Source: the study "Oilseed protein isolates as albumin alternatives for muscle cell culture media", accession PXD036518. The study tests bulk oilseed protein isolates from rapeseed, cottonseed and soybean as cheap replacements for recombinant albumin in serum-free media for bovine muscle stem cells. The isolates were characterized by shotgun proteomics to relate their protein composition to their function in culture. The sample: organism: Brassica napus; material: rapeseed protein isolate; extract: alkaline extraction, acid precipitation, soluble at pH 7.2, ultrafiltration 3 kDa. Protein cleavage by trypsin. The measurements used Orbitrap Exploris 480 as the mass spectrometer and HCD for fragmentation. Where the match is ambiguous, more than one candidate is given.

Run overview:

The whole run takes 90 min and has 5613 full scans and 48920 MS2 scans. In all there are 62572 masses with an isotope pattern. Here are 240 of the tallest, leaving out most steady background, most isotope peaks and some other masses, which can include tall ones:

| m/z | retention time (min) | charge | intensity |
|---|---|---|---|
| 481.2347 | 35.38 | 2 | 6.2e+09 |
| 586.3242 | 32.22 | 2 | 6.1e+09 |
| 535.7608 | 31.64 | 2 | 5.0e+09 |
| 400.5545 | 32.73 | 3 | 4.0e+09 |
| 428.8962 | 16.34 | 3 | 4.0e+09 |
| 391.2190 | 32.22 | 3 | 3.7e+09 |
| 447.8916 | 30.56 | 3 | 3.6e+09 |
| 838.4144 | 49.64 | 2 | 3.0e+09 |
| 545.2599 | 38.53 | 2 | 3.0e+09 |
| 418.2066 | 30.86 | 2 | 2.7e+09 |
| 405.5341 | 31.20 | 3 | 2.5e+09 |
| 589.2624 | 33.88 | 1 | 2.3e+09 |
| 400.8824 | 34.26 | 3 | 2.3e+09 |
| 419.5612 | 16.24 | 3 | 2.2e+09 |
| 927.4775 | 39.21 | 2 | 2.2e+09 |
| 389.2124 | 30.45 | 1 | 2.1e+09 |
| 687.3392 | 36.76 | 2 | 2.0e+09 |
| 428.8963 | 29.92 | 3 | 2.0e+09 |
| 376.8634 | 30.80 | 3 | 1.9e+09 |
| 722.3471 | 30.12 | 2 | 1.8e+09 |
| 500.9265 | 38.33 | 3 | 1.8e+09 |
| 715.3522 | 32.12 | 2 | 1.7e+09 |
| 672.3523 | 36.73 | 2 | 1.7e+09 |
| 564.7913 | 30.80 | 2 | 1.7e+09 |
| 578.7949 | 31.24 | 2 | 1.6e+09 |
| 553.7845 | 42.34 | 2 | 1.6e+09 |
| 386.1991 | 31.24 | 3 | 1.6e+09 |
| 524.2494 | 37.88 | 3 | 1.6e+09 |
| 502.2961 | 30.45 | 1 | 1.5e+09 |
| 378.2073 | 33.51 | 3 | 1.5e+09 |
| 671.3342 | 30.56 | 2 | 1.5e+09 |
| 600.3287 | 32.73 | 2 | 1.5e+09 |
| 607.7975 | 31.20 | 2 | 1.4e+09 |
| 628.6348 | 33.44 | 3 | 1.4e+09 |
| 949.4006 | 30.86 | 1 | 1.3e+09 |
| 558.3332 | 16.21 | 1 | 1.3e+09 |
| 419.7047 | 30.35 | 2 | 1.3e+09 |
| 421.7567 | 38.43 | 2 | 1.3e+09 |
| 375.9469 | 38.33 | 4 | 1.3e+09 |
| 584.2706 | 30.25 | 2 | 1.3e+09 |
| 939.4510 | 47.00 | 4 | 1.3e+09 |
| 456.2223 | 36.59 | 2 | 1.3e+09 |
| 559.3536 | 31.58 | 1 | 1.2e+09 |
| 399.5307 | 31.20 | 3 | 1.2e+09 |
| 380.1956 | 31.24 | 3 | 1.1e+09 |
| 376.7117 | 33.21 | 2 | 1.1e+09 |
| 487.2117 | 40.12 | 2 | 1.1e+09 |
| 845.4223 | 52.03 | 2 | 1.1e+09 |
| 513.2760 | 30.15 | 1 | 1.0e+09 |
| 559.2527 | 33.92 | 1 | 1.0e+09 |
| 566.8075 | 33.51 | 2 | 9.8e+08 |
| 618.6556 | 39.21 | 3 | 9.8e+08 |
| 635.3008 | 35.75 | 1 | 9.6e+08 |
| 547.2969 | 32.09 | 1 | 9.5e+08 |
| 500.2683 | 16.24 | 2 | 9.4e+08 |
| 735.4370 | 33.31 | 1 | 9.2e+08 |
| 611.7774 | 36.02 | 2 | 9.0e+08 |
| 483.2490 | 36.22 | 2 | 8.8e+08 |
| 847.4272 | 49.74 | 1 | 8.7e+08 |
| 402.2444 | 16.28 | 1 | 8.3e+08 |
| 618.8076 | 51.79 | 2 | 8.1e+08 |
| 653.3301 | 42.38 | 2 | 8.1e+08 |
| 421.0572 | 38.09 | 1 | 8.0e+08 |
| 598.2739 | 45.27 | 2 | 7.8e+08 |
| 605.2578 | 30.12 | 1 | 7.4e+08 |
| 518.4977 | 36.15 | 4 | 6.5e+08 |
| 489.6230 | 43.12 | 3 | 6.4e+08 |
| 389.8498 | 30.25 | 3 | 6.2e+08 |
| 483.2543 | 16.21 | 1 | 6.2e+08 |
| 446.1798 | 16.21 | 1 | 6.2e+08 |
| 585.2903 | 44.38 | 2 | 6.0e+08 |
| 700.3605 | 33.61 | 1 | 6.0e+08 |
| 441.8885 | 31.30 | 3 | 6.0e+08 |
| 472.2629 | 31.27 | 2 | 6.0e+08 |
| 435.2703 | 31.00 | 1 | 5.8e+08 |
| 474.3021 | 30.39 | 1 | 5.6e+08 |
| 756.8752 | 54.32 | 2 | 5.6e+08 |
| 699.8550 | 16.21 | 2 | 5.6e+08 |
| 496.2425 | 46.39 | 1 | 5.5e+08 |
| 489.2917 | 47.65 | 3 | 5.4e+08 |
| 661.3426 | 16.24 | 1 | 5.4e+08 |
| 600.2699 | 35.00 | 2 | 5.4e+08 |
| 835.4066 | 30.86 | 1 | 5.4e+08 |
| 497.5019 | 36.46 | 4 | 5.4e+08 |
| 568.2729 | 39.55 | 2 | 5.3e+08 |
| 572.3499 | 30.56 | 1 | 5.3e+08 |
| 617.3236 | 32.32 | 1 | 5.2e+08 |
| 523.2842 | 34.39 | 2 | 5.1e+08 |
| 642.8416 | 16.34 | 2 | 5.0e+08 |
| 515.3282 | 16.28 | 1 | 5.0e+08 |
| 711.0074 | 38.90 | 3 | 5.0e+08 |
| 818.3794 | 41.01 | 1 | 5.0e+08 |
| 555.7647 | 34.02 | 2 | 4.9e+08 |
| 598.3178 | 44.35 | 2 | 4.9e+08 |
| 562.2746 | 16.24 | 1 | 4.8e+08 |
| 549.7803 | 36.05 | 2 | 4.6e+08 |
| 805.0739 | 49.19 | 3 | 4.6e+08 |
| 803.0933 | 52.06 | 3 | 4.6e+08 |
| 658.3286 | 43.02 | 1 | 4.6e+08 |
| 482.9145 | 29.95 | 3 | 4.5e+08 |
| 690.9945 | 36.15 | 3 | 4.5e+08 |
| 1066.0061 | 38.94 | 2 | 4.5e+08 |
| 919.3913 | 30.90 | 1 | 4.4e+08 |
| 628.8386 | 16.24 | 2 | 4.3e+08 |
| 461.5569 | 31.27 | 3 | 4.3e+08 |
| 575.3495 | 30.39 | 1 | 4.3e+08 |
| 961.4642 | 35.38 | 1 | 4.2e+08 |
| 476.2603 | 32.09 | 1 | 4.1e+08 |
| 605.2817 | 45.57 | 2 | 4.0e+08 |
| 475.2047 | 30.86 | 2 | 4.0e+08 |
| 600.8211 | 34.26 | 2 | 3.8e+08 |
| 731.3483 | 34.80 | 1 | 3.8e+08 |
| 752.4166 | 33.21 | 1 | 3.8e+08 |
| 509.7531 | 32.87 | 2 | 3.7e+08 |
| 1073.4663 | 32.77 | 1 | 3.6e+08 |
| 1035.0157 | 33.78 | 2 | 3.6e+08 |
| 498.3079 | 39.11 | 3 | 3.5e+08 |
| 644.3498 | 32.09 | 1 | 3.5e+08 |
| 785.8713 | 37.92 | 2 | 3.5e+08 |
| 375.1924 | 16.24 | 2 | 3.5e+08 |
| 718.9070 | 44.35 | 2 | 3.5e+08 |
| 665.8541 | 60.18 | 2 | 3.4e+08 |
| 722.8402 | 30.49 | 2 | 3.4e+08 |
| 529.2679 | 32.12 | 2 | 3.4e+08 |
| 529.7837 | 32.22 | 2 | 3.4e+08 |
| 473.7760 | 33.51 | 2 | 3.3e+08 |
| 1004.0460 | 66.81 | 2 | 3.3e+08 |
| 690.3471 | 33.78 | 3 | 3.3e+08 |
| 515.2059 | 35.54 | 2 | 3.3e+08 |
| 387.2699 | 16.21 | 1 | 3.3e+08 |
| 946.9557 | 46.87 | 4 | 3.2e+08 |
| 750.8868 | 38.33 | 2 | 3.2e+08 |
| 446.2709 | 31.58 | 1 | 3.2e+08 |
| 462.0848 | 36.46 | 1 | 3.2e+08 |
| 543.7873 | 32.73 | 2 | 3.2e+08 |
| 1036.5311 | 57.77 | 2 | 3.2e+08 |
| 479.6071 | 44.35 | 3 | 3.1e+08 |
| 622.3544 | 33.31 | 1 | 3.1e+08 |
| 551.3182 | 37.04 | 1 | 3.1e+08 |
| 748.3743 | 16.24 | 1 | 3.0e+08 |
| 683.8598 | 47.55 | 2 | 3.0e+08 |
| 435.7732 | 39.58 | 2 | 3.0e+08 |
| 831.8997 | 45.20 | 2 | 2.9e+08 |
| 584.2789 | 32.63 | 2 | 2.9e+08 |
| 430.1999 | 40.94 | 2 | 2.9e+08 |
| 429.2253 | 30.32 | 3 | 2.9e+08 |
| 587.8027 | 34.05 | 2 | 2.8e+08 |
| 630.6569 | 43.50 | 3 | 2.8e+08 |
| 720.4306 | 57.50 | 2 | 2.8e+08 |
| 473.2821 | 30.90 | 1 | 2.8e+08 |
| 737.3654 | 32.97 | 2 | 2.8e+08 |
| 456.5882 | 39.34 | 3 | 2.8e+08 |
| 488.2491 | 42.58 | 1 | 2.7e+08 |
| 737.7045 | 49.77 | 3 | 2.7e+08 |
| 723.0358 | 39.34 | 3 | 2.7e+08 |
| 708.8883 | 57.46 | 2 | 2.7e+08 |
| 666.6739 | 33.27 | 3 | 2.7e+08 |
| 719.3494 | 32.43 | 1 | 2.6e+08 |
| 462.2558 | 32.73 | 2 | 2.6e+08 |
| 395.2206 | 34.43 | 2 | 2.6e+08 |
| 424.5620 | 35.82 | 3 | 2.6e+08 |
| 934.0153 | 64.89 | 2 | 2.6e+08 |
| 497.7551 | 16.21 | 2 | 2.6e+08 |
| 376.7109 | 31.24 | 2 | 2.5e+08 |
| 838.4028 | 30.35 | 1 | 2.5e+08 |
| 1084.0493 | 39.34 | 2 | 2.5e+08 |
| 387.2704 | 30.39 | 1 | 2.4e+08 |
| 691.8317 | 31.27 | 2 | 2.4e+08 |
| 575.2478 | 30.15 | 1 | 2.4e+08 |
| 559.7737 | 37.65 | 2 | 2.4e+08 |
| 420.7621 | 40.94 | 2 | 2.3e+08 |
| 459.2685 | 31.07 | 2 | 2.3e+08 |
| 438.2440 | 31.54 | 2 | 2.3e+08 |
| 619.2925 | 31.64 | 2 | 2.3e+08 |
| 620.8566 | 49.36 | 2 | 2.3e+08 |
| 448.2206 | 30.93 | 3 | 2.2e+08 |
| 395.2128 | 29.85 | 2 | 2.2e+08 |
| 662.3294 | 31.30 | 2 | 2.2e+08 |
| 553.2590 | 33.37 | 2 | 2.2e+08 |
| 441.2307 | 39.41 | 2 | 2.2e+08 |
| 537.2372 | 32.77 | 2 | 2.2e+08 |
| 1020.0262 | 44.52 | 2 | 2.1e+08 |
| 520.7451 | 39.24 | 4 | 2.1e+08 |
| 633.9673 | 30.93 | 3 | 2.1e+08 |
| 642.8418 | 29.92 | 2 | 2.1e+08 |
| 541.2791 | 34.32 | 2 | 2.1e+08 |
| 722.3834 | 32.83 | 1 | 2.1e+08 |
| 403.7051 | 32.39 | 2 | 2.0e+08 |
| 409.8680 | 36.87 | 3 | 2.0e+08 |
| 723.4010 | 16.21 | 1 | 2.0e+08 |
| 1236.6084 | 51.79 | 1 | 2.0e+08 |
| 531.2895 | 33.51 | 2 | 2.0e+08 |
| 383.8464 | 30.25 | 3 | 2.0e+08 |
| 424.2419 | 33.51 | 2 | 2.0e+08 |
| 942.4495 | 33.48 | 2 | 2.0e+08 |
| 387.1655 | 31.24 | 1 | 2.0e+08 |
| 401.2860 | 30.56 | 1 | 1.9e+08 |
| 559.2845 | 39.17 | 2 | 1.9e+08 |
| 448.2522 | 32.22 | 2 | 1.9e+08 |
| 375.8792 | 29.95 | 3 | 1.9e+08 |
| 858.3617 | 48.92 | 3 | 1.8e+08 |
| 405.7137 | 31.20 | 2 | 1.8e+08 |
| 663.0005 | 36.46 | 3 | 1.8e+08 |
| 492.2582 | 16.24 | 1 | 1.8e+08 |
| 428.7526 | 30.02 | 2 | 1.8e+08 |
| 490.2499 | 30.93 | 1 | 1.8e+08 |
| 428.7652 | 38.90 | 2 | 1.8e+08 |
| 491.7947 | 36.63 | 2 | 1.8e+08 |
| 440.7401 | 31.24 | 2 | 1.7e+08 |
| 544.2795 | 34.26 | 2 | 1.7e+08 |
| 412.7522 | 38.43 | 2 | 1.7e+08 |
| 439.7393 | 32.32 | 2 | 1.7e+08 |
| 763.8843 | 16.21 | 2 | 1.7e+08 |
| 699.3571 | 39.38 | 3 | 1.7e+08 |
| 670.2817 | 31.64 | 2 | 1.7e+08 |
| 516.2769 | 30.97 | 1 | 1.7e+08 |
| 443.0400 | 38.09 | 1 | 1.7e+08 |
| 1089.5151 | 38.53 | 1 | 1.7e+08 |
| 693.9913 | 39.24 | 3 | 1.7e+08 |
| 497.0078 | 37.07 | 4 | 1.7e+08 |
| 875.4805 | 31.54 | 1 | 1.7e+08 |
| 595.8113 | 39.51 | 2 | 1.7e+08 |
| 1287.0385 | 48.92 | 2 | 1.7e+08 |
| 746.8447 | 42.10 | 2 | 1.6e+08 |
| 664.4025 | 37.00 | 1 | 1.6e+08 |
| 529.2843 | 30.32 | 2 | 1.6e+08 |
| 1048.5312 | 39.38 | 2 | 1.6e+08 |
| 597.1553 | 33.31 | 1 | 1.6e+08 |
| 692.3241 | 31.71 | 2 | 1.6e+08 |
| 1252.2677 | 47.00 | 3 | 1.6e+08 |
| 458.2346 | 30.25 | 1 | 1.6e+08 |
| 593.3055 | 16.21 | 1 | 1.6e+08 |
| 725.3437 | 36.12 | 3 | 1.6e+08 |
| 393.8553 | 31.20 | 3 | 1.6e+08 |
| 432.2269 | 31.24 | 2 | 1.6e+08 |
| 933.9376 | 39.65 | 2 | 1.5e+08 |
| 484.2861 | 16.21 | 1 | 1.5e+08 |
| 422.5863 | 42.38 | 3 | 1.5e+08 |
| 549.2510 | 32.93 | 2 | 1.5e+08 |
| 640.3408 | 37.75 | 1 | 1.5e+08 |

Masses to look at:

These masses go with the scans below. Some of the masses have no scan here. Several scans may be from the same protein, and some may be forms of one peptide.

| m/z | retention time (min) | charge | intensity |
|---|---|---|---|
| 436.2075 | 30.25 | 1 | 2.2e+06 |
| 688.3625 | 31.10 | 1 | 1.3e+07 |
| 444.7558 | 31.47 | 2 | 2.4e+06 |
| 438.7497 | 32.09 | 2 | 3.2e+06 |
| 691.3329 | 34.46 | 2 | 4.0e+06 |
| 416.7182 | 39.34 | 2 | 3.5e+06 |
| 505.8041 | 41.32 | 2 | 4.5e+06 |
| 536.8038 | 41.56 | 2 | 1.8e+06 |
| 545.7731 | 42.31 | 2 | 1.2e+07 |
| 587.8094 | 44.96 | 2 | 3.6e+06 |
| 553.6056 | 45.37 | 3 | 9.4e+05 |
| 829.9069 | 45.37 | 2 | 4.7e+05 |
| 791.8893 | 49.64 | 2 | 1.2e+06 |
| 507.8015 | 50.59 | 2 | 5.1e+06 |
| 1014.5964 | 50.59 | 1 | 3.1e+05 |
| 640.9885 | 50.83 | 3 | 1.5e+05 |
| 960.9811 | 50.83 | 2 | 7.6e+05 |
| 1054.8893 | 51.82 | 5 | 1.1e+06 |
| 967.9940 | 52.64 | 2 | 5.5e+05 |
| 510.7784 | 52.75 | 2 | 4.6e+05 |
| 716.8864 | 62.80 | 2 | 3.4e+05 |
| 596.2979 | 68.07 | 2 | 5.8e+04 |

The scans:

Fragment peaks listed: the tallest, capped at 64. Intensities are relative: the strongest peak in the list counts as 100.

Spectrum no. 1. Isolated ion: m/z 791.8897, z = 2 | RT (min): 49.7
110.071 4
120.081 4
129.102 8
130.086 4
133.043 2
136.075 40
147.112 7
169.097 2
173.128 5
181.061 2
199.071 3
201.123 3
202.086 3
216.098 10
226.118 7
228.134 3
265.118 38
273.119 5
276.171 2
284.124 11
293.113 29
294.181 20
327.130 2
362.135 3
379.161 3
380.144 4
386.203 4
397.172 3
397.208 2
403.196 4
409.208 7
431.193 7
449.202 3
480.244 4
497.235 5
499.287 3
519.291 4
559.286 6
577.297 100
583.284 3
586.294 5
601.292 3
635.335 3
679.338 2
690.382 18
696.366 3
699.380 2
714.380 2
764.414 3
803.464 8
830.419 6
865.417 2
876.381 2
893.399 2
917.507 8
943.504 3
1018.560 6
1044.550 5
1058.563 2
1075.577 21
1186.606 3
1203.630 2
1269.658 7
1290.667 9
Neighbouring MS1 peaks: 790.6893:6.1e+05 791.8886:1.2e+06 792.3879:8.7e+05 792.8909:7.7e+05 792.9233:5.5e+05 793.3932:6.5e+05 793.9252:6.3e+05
Fragment annotation: 147.112 y1, 294.181 y2, 409.208 y3, 480.244 y4, 577.297 y5, 690.382 y6, 803.464 y7, 917.507 y8, 1018.560 y9, 1075.577 y10, 1203.630 y11, 1290.667 y12, 293.113 b2, 380.144 b3, 893.399 b8, 129.102 y1-H2O, 130.086 y1-NH3, 276.171 y2-H2O, 559.286 y5-H2O, 1186.606 y11-NH3, 362.135 b3-H2O, 265.118 a2, 169.097 PA internal, 216.098 SQ internal, 228.134 NL internal, 273.119 SQG internal, 284.124 PAD internal, 386.203 GTNL internal, 397.208 LPAD internal, 431.193 PADF internal, 120.081 immonium F, 136.075 immonium Y
Top candidate: YESQGTNLLPADFK
Estimated confidence: 0.99
From: a variant or close relative of glutathione transferase (HID58_031608, A0ABQ8BUX3)

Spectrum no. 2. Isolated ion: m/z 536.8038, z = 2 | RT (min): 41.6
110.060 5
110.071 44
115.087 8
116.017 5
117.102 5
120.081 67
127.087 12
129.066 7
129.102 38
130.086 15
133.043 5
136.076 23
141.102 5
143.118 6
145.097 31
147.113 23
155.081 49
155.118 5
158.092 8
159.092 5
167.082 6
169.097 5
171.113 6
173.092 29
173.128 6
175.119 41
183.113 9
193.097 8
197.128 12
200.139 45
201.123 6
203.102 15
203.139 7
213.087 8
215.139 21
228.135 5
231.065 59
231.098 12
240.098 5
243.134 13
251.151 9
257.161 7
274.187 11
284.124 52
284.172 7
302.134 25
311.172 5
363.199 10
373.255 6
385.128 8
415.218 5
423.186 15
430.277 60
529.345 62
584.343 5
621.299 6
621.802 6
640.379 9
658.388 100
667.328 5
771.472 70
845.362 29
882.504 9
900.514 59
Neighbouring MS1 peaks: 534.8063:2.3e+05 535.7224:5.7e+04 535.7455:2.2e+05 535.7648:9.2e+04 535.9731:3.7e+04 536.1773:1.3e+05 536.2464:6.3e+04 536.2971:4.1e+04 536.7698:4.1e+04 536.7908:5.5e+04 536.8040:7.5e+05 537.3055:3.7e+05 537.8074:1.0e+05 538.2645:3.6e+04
Fragment annotation: 175.119 y1, 274.187 y2, 373.255 y3, 430.277 y4, 529.345 y5, 658.388 y6, 771.472 y7, 900.514 y8, 173.092 b2, 302.134 b3, 415.218 b4, 158.092 y1-NH3, 257.161 y2-NH3, 640.379 y6-H2O, 882.504 y8-H2O, 155.081 b2-H2O, 284.124 b3-H2O, 145.097 a2, 203.102 TE-CO internal, 213.087 TE-H2O internal, 215.139 EI-CO internal, 231.098 TE internal, 243.134 EI internal
Top candidate: ATEIEVGVVR
Estimated confidence: 0.99
From: Proteasome subunit alpha type (HID58_025177, A0ABQ8CKC6)

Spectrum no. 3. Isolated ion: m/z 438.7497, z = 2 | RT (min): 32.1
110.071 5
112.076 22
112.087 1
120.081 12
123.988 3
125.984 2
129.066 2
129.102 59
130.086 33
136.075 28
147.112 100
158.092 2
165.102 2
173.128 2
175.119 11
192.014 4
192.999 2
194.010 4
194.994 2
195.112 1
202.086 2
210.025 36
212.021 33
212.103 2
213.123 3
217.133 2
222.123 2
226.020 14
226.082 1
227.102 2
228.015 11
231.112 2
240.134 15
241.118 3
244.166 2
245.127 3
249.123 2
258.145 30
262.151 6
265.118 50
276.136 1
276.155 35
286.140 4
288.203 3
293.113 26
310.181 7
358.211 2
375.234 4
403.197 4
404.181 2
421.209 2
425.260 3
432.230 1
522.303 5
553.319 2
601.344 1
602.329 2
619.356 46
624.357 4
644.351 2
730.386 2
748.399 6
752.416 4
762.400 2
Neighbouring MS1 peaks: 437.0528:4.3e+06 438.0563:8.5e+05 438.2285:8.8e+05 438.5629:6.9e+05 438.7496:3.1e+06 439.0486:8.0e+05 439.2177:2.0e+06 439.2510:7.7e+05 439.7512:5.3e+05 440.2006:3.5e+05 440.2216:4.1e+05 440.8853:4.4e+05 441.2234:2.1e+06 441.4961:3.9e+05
Fragment annotation: 175.119 y1, 262.151 y2, 375.234 y3, 522.303 y4, 619.356 y5, 310.181 y5^2+, 748.399 y6, 258.145 b2, 158.092 y1-NH3, 245.127 y2-NH3, 358.211 y3-NH3, 601.344 y5-H2O, 602.329 y5-NH3, 730.386 y6-H2O, 240.134 b2-H2O, 241.118 b2-NH3, 112.087 immonium R-NH3, 120.081 immonium F
Top candidate: KEPFLSR
Estimated confidence: 0.98
From: glutathione transferase (HID58_031608, A0ABQ8BUX3)
Likely also present: REFQQAQHLR (3+, m/z 438.23): 288.203 y2, 425.260 y3, 553.319 y4, 624.357 y5, 752.416 y6

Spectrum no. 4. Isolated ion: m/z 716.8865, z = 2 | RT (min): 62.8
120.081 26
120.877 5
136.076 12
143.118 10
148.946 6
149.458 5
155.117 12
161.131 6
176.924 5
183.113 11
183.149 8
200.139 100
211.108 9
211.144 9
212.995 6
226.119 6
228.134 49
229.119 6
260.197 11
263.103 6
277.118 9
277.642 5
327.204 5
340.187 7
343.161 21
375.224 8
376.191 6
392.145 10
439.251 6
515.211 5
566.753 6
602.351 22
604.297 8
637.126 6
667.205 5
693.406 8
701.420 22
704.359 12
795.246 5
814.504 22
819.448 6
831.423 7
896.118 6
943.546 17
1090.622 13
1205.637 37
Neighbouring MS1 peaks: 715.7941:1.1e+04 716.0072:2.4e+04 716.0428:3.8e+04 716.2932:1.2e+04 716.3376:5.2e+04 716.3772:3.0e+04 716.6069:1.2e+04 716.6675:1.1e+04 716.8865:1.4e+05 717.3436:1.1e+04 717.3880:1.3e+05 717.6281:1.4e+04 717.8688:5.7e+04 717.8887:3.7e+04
Fragment annotation: 260.197 y2, 375.224 y3, 602.351 y5, 701.420 y6, 814.504 y7, 943.546 y8, 1090.622 y9, 1205.637 y10, 228.134 b2, 343.161 b3, 831.423 b7, 211.108 b2-NH3, 200.139 a2, 229.119 LD internal, 263.103 DF internal, 277.118 FE internal, 327.204 LVN internal, 392.145 DFE internal, 120.081 immonium F
Top candidate: NLDFELVNIDLK
Estimated confidence: 0.99
From: glutathione transferase (HID58_031608, A0ABQ8BUX3)

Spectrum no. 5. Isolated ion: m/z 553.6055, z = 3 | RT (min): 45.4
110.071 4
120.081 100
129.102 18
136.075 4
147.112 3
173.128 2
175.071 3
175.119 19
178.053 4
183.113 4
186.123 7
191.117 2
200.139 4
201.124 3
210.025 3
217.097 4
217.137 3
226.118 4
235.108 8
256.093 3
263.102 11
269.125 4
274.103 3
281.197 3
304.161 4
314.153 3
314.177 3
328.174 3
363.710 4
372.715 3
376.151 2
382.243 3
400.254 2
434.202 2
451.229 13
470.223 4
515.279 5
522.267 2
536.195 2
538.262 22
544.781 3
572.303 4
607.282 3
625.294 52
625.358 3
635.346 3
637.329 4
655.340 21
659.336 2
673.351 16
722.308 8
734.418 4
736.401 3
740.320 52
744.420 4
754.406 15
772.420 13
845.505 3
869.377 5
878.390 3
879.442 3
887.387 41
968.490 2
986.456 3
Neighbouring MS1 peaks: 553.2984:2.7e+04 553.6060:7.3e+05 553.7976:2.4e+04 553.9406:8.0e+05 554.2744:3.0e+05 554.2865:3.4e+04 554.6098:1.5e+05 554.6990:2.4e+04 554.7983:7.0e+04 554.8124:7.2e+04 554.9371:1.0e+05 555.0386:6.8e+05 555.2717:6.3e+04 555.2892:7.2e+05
Fragment annotation: 175.119 y1, 304.161 y2, 451.229 y3, 226.118 y3^2+, 538.262 y4, 625.294 y5, 740.320 y6, 887.387 y7, 986.456 y8, 186.123 b2, 400.254 b4, 515.279 b5, 572.303 b6, 673.351 b7, 772.420 b8, 434.202 y3-NH3, 607.282 y5-H2O, 722.308 y6-H2O, 869.377 y7-H2O, 281.197 b3-H2O, 382.243 b4-H2O, 655.340 b7-H2O, 328.174 b7-H2O^2+, 754.406 b8-H2O, 744.420 a8, 173.128 TV-CO internal, 175.071 SS internal, 183.113 TV-H2O internal, 201.124 TV internal, 217.097 SF-H2O internal, 235.108 SF internal, 256.093 TDG-H2O internal, 263.102 FD internal, 274.103 TDG internal, 120.081 immonium F
Top candidate: GKLTDGTVFDSSFER
Estimated confidence: 0.99
From: peptidylprolyl isomerase (HID58_077028, A0ABQ7YP95)

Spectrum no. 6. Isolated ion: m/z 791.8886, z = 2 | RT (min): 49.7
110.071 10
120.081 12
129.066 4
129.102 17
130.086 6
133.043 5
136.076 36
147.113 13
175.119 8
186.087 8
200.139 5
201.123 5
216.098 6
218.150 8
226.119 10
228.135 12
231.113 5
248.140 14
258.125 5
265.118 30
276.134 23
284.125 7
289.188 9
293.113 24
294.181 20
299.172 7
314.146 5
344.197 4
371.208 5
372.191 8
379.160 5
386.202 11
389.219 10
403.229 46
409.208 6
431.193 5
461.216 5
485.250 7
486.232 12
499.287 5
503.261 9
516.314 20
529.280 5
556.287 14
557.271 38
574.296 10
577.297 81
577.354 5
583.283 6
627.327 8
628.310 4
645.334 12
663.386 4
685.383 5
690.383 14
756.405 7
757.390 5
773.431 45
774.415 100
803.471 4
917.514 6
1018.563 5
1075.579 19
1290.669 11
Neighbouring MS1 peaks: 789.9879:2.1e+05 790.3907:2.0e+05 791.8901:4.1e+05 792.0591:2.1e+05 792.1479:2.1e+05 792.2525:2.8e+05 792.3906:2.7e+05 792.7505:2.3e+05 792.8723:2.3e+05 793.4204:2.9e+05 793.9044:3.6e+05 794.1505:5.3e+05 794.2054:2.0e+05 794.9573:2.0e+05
The same precursor as scan 1 and at about the same time. Recurring here: scan 1's y3, y5, y6, y7, y8, y9, y10 and y12.
Fragment annotation: 147.113 y1, 294.181 y2, 409.208 y3, 577.297 y5, 690.383 y6, 803.471 y7, 917.514 y8, 1018.563 y9, 1075.579 y10, 1290.669 y12, 293.113 b2, 129.102 y1-H2O, 130.086 y1-NH3, 265.118 a2, 284.125 PAD internal, 386.202 GTNL internal, 431.193 PADF internal, 120.081 immonium F, 136.076 immonium Y
Top candidate: YESQGTNLLPADFK
Estimated confidence: 0.99
From: a variant or close relative of glutathione transferase (HID58_031608, A0ABQ8BUX3)

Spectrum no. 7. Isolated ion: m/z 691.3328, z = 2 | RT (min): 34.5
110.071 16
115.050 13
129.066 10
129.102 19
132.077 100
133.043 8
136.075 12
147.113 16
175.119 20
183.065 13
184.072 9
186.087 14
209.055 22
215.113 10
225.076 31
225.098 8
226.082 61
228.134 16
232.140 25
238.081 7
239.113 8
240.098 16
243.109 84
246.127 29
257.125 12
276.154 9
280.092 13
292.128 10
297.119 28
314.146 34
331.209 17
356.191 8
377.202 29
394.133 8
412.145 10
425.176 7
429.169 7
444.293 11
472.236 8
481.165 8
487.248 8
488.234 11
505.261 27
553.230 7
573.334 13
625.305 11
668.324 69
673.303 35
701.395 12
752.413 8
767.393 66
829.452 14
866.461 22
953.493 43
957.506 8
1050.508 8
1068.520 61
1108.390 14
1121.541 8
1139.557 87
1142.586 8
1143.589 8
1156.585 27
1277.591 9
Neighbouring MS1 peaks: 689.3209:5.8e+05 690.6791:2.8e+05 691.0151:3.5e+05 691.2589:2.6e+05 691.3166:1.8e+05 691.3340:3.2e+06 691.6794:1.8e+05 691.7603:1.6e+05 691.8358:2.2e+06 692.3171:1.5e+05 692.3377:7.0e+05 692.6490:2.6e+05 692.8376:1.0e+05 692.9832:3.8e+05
Fragment annotation: 147.113 y1, 276.154 y2, 377.202 y3, 505.261 y4, 668.324 y5, 767.393 y6, 866.461 y7, 953.493 y8, 1068.520 y9, 1139.557 y10, 243.109 b2, 314.146 b3, 429.169 b4, 129.102 y1-H2O, 487.248 y4-H2O, 488.234 y4-NH3, 1050.508 y9-H2O, 1121.541 y10-H2O, 625.305 y11-H2O^2+, 225.098 b2-H2O, 226.082 b2-NH3, 297.119 b3-NH3, 412.145 b4-NH3, 215.113 a2, 292.128 YQ internal, 136.075 immonium Y
Top candidate: NQADSVVYQTEK
Estimated confidence: 0.99
From: Uncharacterized protein (HID58_041655, A0ABQ8BCF5)

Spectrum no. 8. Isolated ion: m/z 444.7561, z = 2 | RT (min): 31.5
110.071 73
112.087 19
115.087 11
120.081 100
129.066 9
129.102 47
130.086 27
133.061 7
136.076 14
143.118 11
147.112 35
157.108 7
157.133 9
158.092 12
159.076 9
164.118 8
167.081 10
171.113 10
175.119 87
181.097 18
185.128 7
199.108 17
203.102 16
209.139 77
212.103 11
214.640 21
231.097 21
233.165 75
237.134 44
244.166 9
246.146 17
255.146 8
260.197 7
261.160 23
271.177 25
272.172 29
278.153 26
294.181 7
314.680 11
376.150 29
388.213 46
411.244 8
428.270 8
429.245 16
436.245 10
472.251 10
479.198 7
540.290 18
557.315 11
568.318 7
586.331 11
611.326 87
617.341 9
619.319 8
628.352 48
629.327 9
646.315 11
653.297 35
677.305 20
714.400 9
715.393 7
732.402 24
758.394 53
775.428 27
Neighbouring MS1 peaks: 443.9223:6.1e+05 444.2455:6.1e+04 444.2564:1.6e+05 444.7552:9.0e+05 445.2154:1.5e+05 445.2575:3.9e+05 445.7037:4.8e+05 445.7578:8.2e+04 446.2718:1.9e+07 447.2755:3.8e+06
Fragment annotation: 175.119 y1, 272.172 y2, 428.270 y3, 557.315 y4, 628.352 y5, 314.680 y5^2+, 775.428 y6, 388.213 y6^2+, 261.160 b2, 617.341 b5, 714.400 b6, 157.108 y1-H2O, 158.092 y1-NH3, 255.146 y2-NH3, 411.244 y3-NH3, 540.290 y4-NH3, 611.326 y5-NH3, 758.394 y6-NH3, 233.165 a2, 436.245 precursor-NH3^2+, 112.087 immonium R-NH3, 120.081 immonium F
Top candidate: LFAERPR
Estimated confidence: 0.99
From: a variant or close relative of glutathione transferase (HID58_031608, A0ABQ8BUX3)

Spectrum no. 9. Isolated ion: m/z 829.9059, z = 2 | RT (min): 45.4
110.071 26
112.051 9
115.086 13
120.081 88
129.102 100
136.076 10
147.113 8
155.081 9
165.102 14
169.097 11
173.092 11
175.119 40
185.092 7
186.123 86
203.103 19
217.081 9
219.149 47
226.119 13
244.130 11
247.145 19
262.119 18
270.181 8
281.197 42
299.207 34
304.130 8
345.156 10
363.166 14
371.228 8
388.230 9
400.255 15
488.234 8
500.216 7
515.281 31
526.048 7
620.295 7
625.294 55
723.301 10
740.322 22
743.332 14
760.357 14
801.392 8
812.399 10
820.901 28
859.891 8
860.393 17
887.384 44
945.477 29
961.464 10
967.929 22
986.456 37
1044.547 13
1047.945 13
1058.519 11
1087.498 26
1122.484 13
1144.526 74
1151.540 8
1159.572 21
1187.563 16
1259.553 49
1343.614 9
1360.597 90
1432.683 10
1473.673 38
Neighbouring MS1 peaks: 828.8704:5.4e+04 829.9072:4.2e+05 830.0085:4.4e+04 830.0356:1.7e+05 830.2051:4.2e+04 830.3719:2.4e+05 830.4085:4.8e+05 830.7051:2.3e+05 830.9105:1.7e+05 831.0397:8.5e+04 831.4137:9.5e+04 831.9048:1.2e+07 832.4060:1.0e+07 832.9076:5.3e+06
The same neutral mass as scan 5, at another charge and at about the same time. The peaks in common include that scan's b2, b4, b5, y1, y5, y6, y7 and y8.
Fragment annotation: 175.119 y1, 625.294 y5, 740.322 y6, 887.384 y7, 986.456 y8, 1087.498 y9, 1144.526 y10, 1259.553 y11, 1360.597 y12, 1473.673 y13, 801.392 y14^2+, 186.123 b2, 299.207 b3, 400.255 b4, 515.281 b5, 169.097 b2-NH3, 281.197 b3-H2O, 820.901 precursor-H2O^2+, 217.081 TD internal, 219.149 VF-CO internal, 247.145 VF internal, 120.081 immonium F
Top candidate: GKLTDGTVFDSSFER
Estimated confidence: 0.99
From: peptidylprolyl isomerase (HID58_077028, A0ABQ7YP95)

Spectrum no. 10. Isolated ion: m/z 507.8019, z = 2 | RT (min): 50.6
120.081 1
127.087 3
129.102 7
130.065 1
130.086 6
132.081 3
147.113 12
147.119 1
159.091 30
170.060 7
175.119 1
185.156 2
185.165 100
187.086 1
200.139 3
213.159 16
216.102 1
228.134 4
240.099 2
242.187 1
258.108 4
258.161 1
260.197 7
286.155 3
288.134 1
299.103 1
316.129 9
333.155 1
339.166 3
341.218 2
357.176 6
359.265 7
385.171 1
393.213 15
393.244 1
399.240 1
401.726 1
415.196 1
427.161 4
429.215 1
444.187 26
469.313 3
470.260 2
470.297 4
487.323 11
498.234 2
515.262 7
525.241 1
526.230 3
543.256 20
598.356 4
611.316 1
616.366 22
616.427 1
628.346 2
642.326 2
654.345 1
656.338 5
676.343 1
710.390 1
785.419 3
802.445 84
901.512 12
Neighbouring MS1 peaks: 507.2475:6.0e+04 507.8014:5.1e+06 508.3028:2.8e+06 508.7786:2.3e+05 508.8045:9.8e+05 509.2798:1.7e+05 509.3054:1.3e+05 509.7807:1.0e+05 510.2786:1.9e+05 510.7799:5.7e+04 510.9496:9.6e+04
Fragment annotation: 147.113 y1, 260.197 y2, 359.265 y3, 487.323 y4, 616.366 y5, 802.445 y6, 401.726 y6^2+, 901.512 y7, 213.159 b2, 399.240 b3, 656.338 b5, 129.102 y1-H2O, 130.086 y1-NH3, 242.187 y2-H2O, 469.313 y4-H2O, 470.297 y4-NH3, 598.356 y5-H2O, 785.419 y6-NH3, 393.213 y6-NH3^2+, 185.165 a2, 628.346 a5, 200.139 QV-CO internal, 228.134 QV internal, 240.099 EQ-H2O internal, 258.108 EQ internal, 258.161 VW-CO internal, 286.155 VW internal, 288.134 WE-CO internal, 316.129 WE internal, 339.166 EQV-H2O internal, 341.218 QVI internal, 357.176 EQV internal, 415.196 VWE internal, 444.187 WEQ internal, 470.260 EQVI internal, 543.256 VWEQ internal, 159.091 immonium W
Top candidate: LVWEQVIK
Estimated confidence: 0.99
From: glutathione transferase (HID58_031608, A0ABQ8BUX3)

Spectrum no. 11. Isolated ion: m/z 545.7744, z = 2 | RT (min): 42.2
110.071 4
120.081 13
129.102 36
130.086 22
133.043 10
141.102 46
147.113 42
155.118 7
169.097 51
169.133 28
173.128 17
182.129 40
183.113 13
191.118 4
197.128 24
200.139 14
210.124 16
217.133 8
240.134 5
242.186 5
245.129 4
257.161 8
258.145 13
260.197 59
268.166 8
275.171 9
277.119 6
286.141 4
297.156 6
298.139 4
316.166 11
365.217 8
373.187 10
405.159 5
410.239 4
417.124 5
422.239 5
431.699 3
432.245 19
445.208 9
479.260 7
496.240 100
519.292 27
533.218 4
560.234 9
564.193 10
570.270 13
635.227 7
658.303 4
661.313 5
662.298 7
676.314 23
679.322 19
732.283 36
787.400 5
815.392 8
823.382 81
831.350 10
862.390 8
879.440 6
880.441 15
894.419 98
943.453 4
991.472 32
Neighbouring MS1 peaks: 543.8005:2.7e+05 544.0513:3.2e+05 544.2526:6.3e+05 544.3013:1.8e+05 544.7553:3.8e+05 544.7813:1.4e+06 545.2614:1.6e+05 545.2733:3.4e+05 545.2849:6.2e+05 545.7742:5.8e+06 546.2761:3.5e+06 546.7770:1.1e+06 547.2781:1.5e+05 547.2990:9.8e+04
Fragment annotation: 147.113 y1, 260.197 y2, 432.245 y4, 676.314 y6, 823.382 y7, 894.419 y8, 991.472 y9, 496.240 y9^2+, 197.128 b2, 268.166 b3, 831.350 b8, 129.102 y1-H2O, 130.086 y1-NH3, 242.186 y2-H2O, 658.303 y6-H2O, 169.133 a2, 141.102 PA-CO internal, 169.097 PA internal, 277.119 FE internal, 286.141 GDL internal, 316.166 PAF internal, 417.124 EDGD internal, 445.208 PAFE internal, 560.234 PAFED internal, 120.081 immonium F
Top candidate: VPAFEDGDLK
Estimated confidence: 0.99
From: glutathione transferase (HID58_031608, A0ABQ8BUX3)

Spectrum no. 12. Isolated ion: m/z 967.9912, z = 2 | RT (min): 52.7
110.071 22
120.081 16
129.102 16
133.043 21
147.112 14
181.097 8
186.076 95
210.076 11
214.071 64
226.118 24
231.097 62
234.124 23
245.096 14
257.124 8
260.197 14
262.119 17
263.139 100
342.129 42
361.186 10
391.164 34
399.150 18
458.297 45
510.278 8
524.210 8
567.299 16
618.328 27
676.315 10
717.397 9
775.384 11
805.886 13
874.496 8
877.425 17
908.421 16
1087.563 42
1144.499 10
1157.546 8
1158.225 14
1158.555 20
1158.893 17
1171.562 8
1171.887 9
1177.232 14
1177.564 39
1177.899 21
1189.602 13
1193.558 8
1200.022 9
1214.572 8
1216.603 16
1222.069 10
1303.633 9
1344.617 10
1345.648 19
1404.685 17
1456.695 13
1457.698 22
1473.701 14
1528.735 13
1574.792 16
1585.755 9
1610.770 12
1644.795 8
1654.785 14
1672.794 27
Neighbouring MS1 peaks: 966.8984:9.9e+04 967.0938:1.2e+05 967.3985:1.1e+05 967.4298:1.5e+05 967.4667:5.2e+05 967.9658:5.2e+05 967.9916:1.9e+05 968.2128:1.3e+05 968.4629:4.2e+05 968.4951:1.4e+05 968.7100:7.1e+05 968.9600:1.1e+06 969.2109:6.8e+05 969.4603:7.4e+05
Fragment annotation: 147.112 y1, 676.315 y6, 775.384 y7, 1087.563 y10, 1303.633 y12, 1404.685 y13, 1574.792 y15, 262.119 b2, 361.186 b3, 129.102 y1-H2O, 234.124 a2, 120.081 immonium F
Top candidate: NFVGLTTDQAIVAEEEAK
Estimated confidence: 0.90
From: glutathione transferase (HID58_031608, A0ABQ8BUX3)

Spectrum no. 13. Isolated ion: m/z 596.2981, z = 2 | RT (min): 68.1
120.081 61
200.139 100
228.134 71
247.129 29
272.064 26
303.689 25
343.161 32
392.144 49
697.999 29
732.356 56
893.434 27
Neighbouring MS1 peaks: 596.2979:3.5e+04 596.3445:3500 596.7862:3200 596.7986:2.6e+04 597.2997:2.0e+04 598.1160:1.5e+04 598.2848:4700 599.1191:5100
Fragment annotation: 247.129 y2, 228.134 b2, 343.161 b3, 732.356 b6, 200.139 a2, 392.144 DFE internal, 120.081 immonium F
Top candidate: NLDFELVNID
Estimated confidence: 0.85
From: glutathione transferase (HID58_031608, A0ABQ8BUX3)

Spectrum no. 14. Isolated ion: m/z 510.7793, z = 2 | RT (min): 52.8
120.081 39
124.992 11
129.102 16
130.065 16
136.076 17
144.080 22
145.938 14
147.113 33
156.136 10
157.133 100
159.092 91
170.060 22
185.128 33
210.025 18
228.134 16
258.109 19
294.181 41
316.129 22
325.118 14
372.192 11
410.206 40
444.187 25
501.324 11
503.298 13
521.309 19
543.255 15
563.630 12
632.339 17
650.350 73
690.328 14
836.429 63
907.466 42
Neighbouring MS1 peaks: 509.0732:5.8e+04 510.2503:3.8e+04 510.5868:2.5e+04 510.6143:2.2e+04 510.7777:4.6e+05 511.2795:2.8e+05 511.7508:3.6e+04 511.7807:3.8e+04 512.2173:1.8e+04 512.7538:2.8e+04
Fragment annotation: 147.113 y1, 294.181 y2, 521.309 y4, 650.350 y5, 836.429 y6, 907.466 y7, 185.128 b2, 129.102 y1-H2O, 503.298 y4-H2O, 632.339 y5-H2O, 410.206 y6-NH3^2+, 157.133 a2, 228.134 QV internal, 258.109 EQ internal, 316.129 WE internal, 444.187 WEQ internal, 543.255 WEQV internal, 120.081 immonium F, 159.092 immonium W
Top candidate: LAWEQVFK
Estimated confidence: 0.98
From: a variant or close relative of glutathione transferase (HID58_031608, A0ABQ8BUX3)

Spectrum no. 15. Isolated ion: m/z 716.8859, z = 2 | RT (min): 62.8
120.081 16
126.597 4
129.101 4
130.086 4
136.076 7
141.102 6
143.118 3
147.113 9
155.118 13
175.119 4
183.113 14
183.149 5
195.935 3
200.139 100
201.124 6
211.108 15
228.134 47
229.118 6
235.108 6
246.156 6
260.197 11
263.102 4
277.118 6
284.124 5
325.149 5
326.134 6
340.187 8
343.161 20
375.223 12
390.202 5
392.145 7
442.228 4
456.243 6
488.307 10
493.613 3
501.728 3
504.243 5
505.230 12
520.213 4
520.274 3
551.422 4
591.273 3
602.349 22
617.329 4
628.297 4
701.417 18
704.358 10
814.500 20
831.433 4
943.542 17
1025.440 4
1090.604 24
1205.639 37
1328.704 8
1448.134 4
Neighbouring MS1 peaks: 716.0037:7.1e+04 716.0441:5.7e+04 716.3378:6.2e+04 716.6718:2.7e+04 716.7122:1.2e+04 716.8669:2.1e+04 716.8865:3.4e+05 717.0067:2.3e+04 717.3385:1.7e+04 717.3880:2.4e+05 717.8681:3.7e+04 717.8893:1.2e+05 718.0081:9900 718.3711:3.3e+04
The same precursor as scan 4 and at about the same time. The peaks in common include that scan's y2, y3, y5, y6, y7, y8, y9 and y10.
Fragment annotation: 147.113 y1, 260.197 y2, 375.223 y3, 488.307 y4, 602.349 y5, 701.417 y6, 814.500 y7, 943.542 y8, 1090.604 y9, 1205.639 y10, 228.134 b2, 343.161 b3, 129.101 y1-H2O, 130.086 y1-NH3, 211.108 b2-NH3, 325.149 b3-H2O, 326.134 b3-NH3, 200.139 a2, 201.124 LD-CO internal, 229.118 LD internal, 235.108 DF-CO internal, 263.102 DF internal, 277.118 FE internal, 390.202 FEL internal, 392.145 DFE internal, 442.228 VNID internal, 456.243 ELVN internal, 505.230 LDFE internal, 120.081 immonium F
Top candidate: NLDFELVNIDLK
Estimated confidence: 0.99
From: glutathione transferase (HID58_031608, A0ABQ8BUX3)

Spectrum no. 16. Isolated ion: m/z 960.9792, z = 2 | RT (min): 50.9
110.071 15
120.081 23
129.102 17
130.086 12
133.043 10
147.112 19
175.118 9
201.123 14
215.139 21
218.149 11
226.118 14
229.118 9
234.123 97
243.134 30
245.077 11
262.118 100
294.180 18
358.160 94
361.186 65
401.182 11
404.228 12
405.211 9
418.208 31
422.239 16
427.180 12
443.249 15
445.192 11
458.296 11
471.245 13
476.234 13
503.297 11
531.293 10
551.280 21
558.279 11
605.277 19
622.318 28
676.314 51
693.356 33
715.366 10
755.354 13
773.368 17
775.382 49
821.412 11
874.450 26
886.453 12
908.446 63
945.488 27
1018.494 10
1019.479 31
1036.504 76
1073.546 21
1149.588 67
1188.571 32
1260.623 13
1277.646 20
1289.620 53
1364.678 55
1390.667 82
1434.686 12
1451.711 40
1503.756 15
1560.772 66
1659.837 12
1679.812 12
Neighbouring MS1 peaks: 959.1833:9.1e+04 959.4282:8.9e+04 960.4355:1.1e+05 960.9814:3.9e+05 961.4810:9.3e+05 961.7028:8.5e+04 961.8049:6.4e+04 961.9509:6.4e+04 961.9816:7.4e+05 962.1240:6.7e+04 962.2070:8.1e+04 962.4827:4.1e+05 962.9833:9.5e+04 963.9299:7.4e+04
Fragment annotation: 147.112 y1, 218.149 y2, 476.234 y4, 605.277 y5, 676.314 y6, 775.382 y7, 874.450 y8, 945.488 y9, 1073.546 y10, 1188.571 y11, 1289.620 y12, 1390.667 y13, 1503.756 y14, 1560.772 y15, 1659.837 y16, 262.118 b2, 361.186 b3, 418.208 b4, 531.293 b5, 129.102 y1-H2O, 130.086 y1-NH3, 201.123 y2-NH3, 821.412 y16-H2O^2+, 401.182 b4-NH3, 234.123 a2, 503.297 a5, 215.139 LT internal, 120.081 immonium F
Top candidate: NFVGLTTDQAVVAEEEAK
Estimated confidence: 0.99
From: a variant or close relative of glutathione transferase (HID58_031608, A0ABQ8BUX3)
Likely also present: IEDLSSQLQSQAAEQFK (2+, m/z 961.48): 243.134 b2, 294.180 y2, 358.160 b3, 422.239 y3, 471.245 b4, 551.280 y4, 558.279 b5, 622.318 y5, 693.356 y6, 773.368 b7, 886.453 b8, 908.446 y8, 1036.504 y9, 1149.588 y10, 1277.646 y11, 1364.678 y12, 1451.711 y13, 1679.812 y15

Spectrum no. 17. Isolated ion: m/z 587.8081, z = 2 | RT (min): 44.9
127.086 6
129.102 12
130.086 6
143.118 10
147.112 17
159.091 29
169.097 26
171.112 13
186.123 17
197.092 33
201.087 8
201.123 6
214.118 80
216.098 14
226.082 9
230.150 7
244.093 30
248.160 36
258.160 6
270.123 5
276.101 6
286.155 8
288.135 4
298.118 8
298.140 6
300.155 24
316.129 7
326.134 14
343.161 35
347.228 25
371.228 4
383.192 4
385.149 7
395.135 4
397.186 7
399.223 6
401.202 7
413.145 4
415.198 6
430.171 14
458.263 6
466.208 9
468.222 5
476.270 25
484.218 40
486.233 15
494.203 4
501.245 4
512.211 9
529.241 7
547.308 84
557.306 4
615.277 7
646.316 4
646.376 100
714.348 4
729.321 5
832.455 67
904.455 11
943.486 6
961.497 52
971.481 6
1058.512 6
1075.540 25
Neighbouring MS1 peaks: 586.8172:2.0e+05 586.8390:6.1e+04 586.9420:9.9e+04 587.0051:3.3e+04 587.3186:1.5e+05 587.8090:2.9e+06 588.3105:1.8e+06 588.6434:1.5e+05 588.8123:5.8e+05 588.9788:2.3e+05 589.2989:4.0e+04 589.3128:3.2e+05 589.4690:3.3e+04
Fragment annotation: 147.112 y1, 248.160 y2, 347.228 y3, 476.270 y4, 547.308 y5, 646.376 y6, 832.455 y7, 961.497 y8, 1075.540 y9, 214.118 b2, 343.161 b3, 529.241 b4, 129.102 y1-H2O, 130.086 y1-NH3, 230.150 y2-H2O, 458.263 y4-H2O, 943.486 y8-H2O, 1058.512 y9-NH3, 197.092 b2-NH3, 326.134 b3-NH3, 512.211 b4-NH3, 186.123 a2, 501.245 a4, 143.118 VA-CO internal, 171.112 VA internal, 201.087 AE internal, 201.123 VT internal, 216.098 NE-CO internal, 226.082 NE-H2O internal, 244.093 NE internal, 258.160 WV-CO internal, 286.155 WV internal, 288.135 EW-CO internal, 298.118 EW-H2O internal, 300.155 VAE internal, 316.129 EW internal, 397.186 EWV-H2O internal, 399.223 VAEV internal, 401.202 AEVT internal, 415.198 EWV internal, 430.171 NEW internal, 486.233 EWVA internal, 159.091 immonium W
Top candidate: VNEWVAEVTK
Estimated confidence: 0.99
From: glutathione transferase (HID58_031608, A0ABQ8BUX3)

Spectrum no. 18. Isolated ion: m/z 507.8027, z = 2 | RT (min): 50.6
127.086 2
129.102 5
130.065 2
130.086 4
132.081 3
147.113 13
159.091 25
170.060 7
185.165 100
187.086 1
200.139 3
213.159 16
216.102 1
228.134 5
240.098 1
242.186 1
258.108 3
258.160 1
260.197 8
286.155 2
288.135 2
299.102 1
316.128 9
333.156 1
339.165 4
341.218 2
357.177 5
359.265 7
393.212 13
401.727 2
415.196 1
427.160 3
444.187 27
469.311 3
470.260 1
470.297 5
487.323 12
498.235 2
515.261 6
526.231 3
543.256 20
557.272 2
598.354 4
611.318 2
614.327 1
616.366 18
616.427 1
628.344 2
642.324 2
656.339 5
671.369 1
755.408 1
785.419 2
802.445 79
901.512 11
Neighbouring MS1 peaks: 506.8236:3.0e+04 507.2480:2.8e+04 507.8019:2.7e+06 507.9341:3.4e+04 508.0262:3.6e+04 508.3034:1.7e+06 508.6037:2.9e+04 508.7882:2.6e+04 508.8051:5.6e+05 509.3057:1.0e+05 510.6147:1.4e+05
The same precursor as scan 10 and at about the same time. Shared peaks include scan 10's y1, y2, y3, y4, y5, y6, y6^2+ and y7.
Fragment annotation: 147.113 y1, 260.197 y2, 359.265 y3, 487.323 y4, 616.366 y5, 802.445 y6, 401.727 y6^2+, 901.512 y7, 213.159 b2, 656.339 b5, 755.408 b6, 129.102 y1-H2O, 130.086 y1-NH3, 242.186 y2-H2O, 469.311 y4-H2O, 470.297 y4-NH3, 598.354 y5-H2O, 785.419 y6-NH3, 393.212 y6-NH3^2+, 185.165 a2, 628.344 a5, 200.139 QV-CO internal, 228.134 QV internal, 240.098 EQ-H2O internal, 258.108 EQ internal, 258.160 VW-CO internal, 286.155 VW internal, 288.135 WE-CO internal, 316.128 WE internal, 339.165 EQV-H2O internal, 341.218 QVI internal, 357.177 EQV internal, 415.196 VWE internal, 444.187 WEQ internal, 470.260 EQVI internal, 543.256 VWEQ internal, 159.091 immonium W
Top candidate: LVWEQVIK
Estimated confidence: 0.99
From: glutathione transferase (HID58_031608, A0ABQ8BUX3)

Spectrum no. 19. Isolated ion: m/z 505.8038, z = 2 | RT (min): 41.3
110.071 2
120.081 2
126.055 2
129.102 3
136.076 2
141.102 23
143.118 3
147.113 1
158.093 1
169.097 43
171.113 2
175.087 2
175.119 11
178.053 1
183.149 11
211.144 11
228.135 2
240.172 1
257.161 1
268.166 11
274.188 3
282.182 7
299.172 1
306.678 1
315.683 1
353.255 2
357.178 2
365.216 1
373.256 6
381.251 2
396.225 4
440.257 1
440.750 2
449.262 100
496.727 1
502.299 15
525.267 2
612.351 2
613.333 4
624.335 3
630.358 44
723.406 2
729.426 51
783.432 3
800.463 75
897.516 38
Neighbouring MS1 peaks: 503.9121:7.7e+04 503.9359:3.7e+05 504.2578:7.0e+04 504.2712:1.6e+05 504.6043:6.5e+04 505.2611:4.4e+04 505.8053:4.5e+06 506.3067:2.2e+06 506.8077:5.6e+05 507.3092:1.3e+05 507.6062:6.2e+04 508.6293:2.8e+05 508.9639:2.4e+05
Fragment annotation: 175.119 y1, 274.188 y2, 373.256 y3, 502.299 y4, 630.358 y5, 315.683 y5^2+, 729.426 y6, 365.216 y6^2+, 800.463 y7, 897.516 y8, 449.262 y8^2+, 211.144 b2, 282.182 b3, 381.251 b4, 158.093 y1-NH3, 257.161 y2-NH3, 612.351 y5-H2O, 613.333 y5-NH3, 306.678 y5-H2O^2+, 783.432 y7-NH3, 440.257 y8-H2O^2+, 440.750 y8-NH3^2+, 183.149 a2, 353.255 a4, 141.102 PA-CO internal, 143.118 AV-CO internal, 169.097 PA internal, 171.113 AV internal, 228.135 VQ internal, 268.166 PAV internal, 299.172 AVQ internal, 357.178 VQE internal, 396.225 PAVQ internal, 525.267 PAVQE internal, 624.335 PAVQEV internal
Top candidate: IPAVQEVVR
Estimated confidence: 0.99
From: Uncharacterized protein (HID58_041655, A0ABQ8BCF5)

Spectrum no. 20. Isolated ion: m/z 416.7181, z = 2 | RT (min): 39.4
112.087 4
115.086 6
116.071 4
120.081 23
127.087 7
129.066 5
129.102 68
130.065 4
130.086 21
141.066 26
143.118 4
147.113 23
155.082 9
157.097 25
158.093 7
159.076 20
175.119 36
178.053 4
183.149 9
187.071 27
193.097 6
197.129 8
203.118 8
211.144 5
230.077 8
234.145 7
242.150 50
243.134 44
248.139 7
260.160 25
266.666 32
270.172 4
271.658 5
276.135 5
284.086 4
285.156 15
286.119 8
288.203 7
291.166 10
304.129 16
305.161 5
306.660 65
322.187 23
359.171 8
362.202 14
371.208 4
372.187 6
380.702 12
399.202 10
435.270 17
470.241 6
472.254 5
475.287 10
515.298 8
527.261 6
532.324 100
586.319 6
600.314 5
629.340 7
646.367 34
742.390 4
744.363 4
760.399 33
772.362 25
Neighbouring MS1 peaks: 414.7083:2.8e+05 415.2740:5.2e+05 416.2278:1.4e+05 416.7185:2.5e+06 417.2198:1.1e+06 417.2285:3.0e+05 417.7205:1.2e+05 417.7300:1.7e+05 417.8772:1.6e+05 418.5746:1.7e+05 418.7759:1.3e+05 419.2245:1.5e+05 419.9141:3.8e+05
Fragment annotation: 175.119 y1, 322.187 y2, 435.270 y3, 532.324 y4, 266.666 y4^2+, 646.367 y5, 187.071 b2, 158.093 y1-NH3, 305.161 y2-NH3, 515.298 y4-NH3, 629.340 y5-NH3, 744.363 y6-NH3, 284.086 b3-NH3, 159.076 a2, 472.254 NPIF internal, 112.087 immonium R-NH3, 120.081 immonium F
Top candidate: ADNPIFR
Estimated confidence: 0.90
From: Proteasome subunit alpha type (HID58_025177, A0ABQ8CKC6)

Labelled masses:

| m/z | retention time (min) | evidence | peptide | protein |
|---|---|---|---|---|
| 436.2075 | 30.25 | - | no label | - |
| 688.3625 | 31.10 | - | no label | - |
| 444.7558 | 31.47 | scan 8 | LFAERPR | a variant or close relative of glutathione transferase (A0ABQ8BUX3) |
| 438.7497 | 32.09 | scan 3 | KEPFLSR | glutathione transferase (A0ABQ8BUX3) |
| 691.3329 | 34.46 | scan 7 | NQADSVVYQTEK | Uncharacterized protein (A0ABQ8BCF5) |
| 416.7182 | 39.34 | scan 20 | ADNPIFR | Proteasome subunit alpha type (A0ABQ8CKC6) |
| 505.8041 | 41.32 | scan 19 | IPAVQEVVR | Uncharacterized protein (A0ABQ8BCF5) |
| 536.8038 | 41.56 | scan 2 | ATEIEVGVVR | Proteasome subunit alpha type (A0ABQ8CKC6) |
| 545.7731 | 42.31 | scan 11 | VPAFEDGDLK | glutathione transferase (A0ABQ8BUX3) |
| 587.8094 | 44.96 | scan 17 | VNEWVAEVTK | glutathione transferase (A0ABQ8BUX3) |
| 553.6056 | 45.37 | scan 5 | GKLTDGTVFDSSFER | peptidylprolyl isomerase (A0ABQ7YP95) |
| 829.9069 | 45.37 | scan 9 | GKLTDGTVFDSSFER | peptidylprolyl isomerase (A0ABQ7YP95) |
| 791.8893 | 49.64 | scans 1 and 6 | YESQGTNLLPADFK | a variant or close relative of glutathione transferase (A0ABQ8BUX3) |
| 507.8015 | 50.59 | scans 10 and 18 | LVWEQVIK | glutathione transferase (A0ABQ8BUX3) |
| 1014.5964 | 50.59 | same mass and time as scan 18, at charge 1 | LVWEQVIK | glutathione transferase (A0ABQ8BUX3) |
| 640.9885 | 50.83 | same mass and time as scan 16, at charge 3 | NFVGLTTDQAVVAEEEAK | a variant or close relative of glutathione transferase (A0ABQ8BUX3) |
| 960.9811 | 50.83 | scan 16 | NFVGLTTDQAVVAEEEAK | a variant or close relative of glutathione transferase (A0ABQ8BUX3) |
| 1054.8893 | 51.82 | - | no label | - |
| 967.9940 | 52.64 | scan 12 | NFVGLTTDQAIVAEEEAK | glutathione transferase (A0ABQ8BUX3) |
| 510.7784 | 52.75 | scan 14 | LAWEQVFK | a variant or close relative of glutathione transferase (A0ABQ8BUX3) |
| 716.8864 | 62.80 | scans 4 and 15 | NLDFELVNIDLK | glutathione transferase (A0ABQ8BUX3) |
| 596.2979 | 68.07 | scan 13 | NLDFELVNID | glutathione transferase (A0ABQ8BUX3) |

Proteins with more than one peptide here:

- Scans 1, 3, 4, 6, 8, 10, 11, 12, 13, 14, 15, 16, 17 and 18: 11 peptides of glutathione transferase (HID58_031608, A0ABQ8BUX3) or of its close relatives.
- Scans 2 and 20: 2 peptides of Proteasome subunit alpha type (HID58_025177, A0ABQ8CKC6). These scans cover residues 234-250 of its 268 residues.
- Scans 7 and 19: 2 peptides of Uncharacterized protein (HID58_041655, A0ABQ8BCF5). These scans cover residues 415-423 and 1340-1351 of its 2066 residues.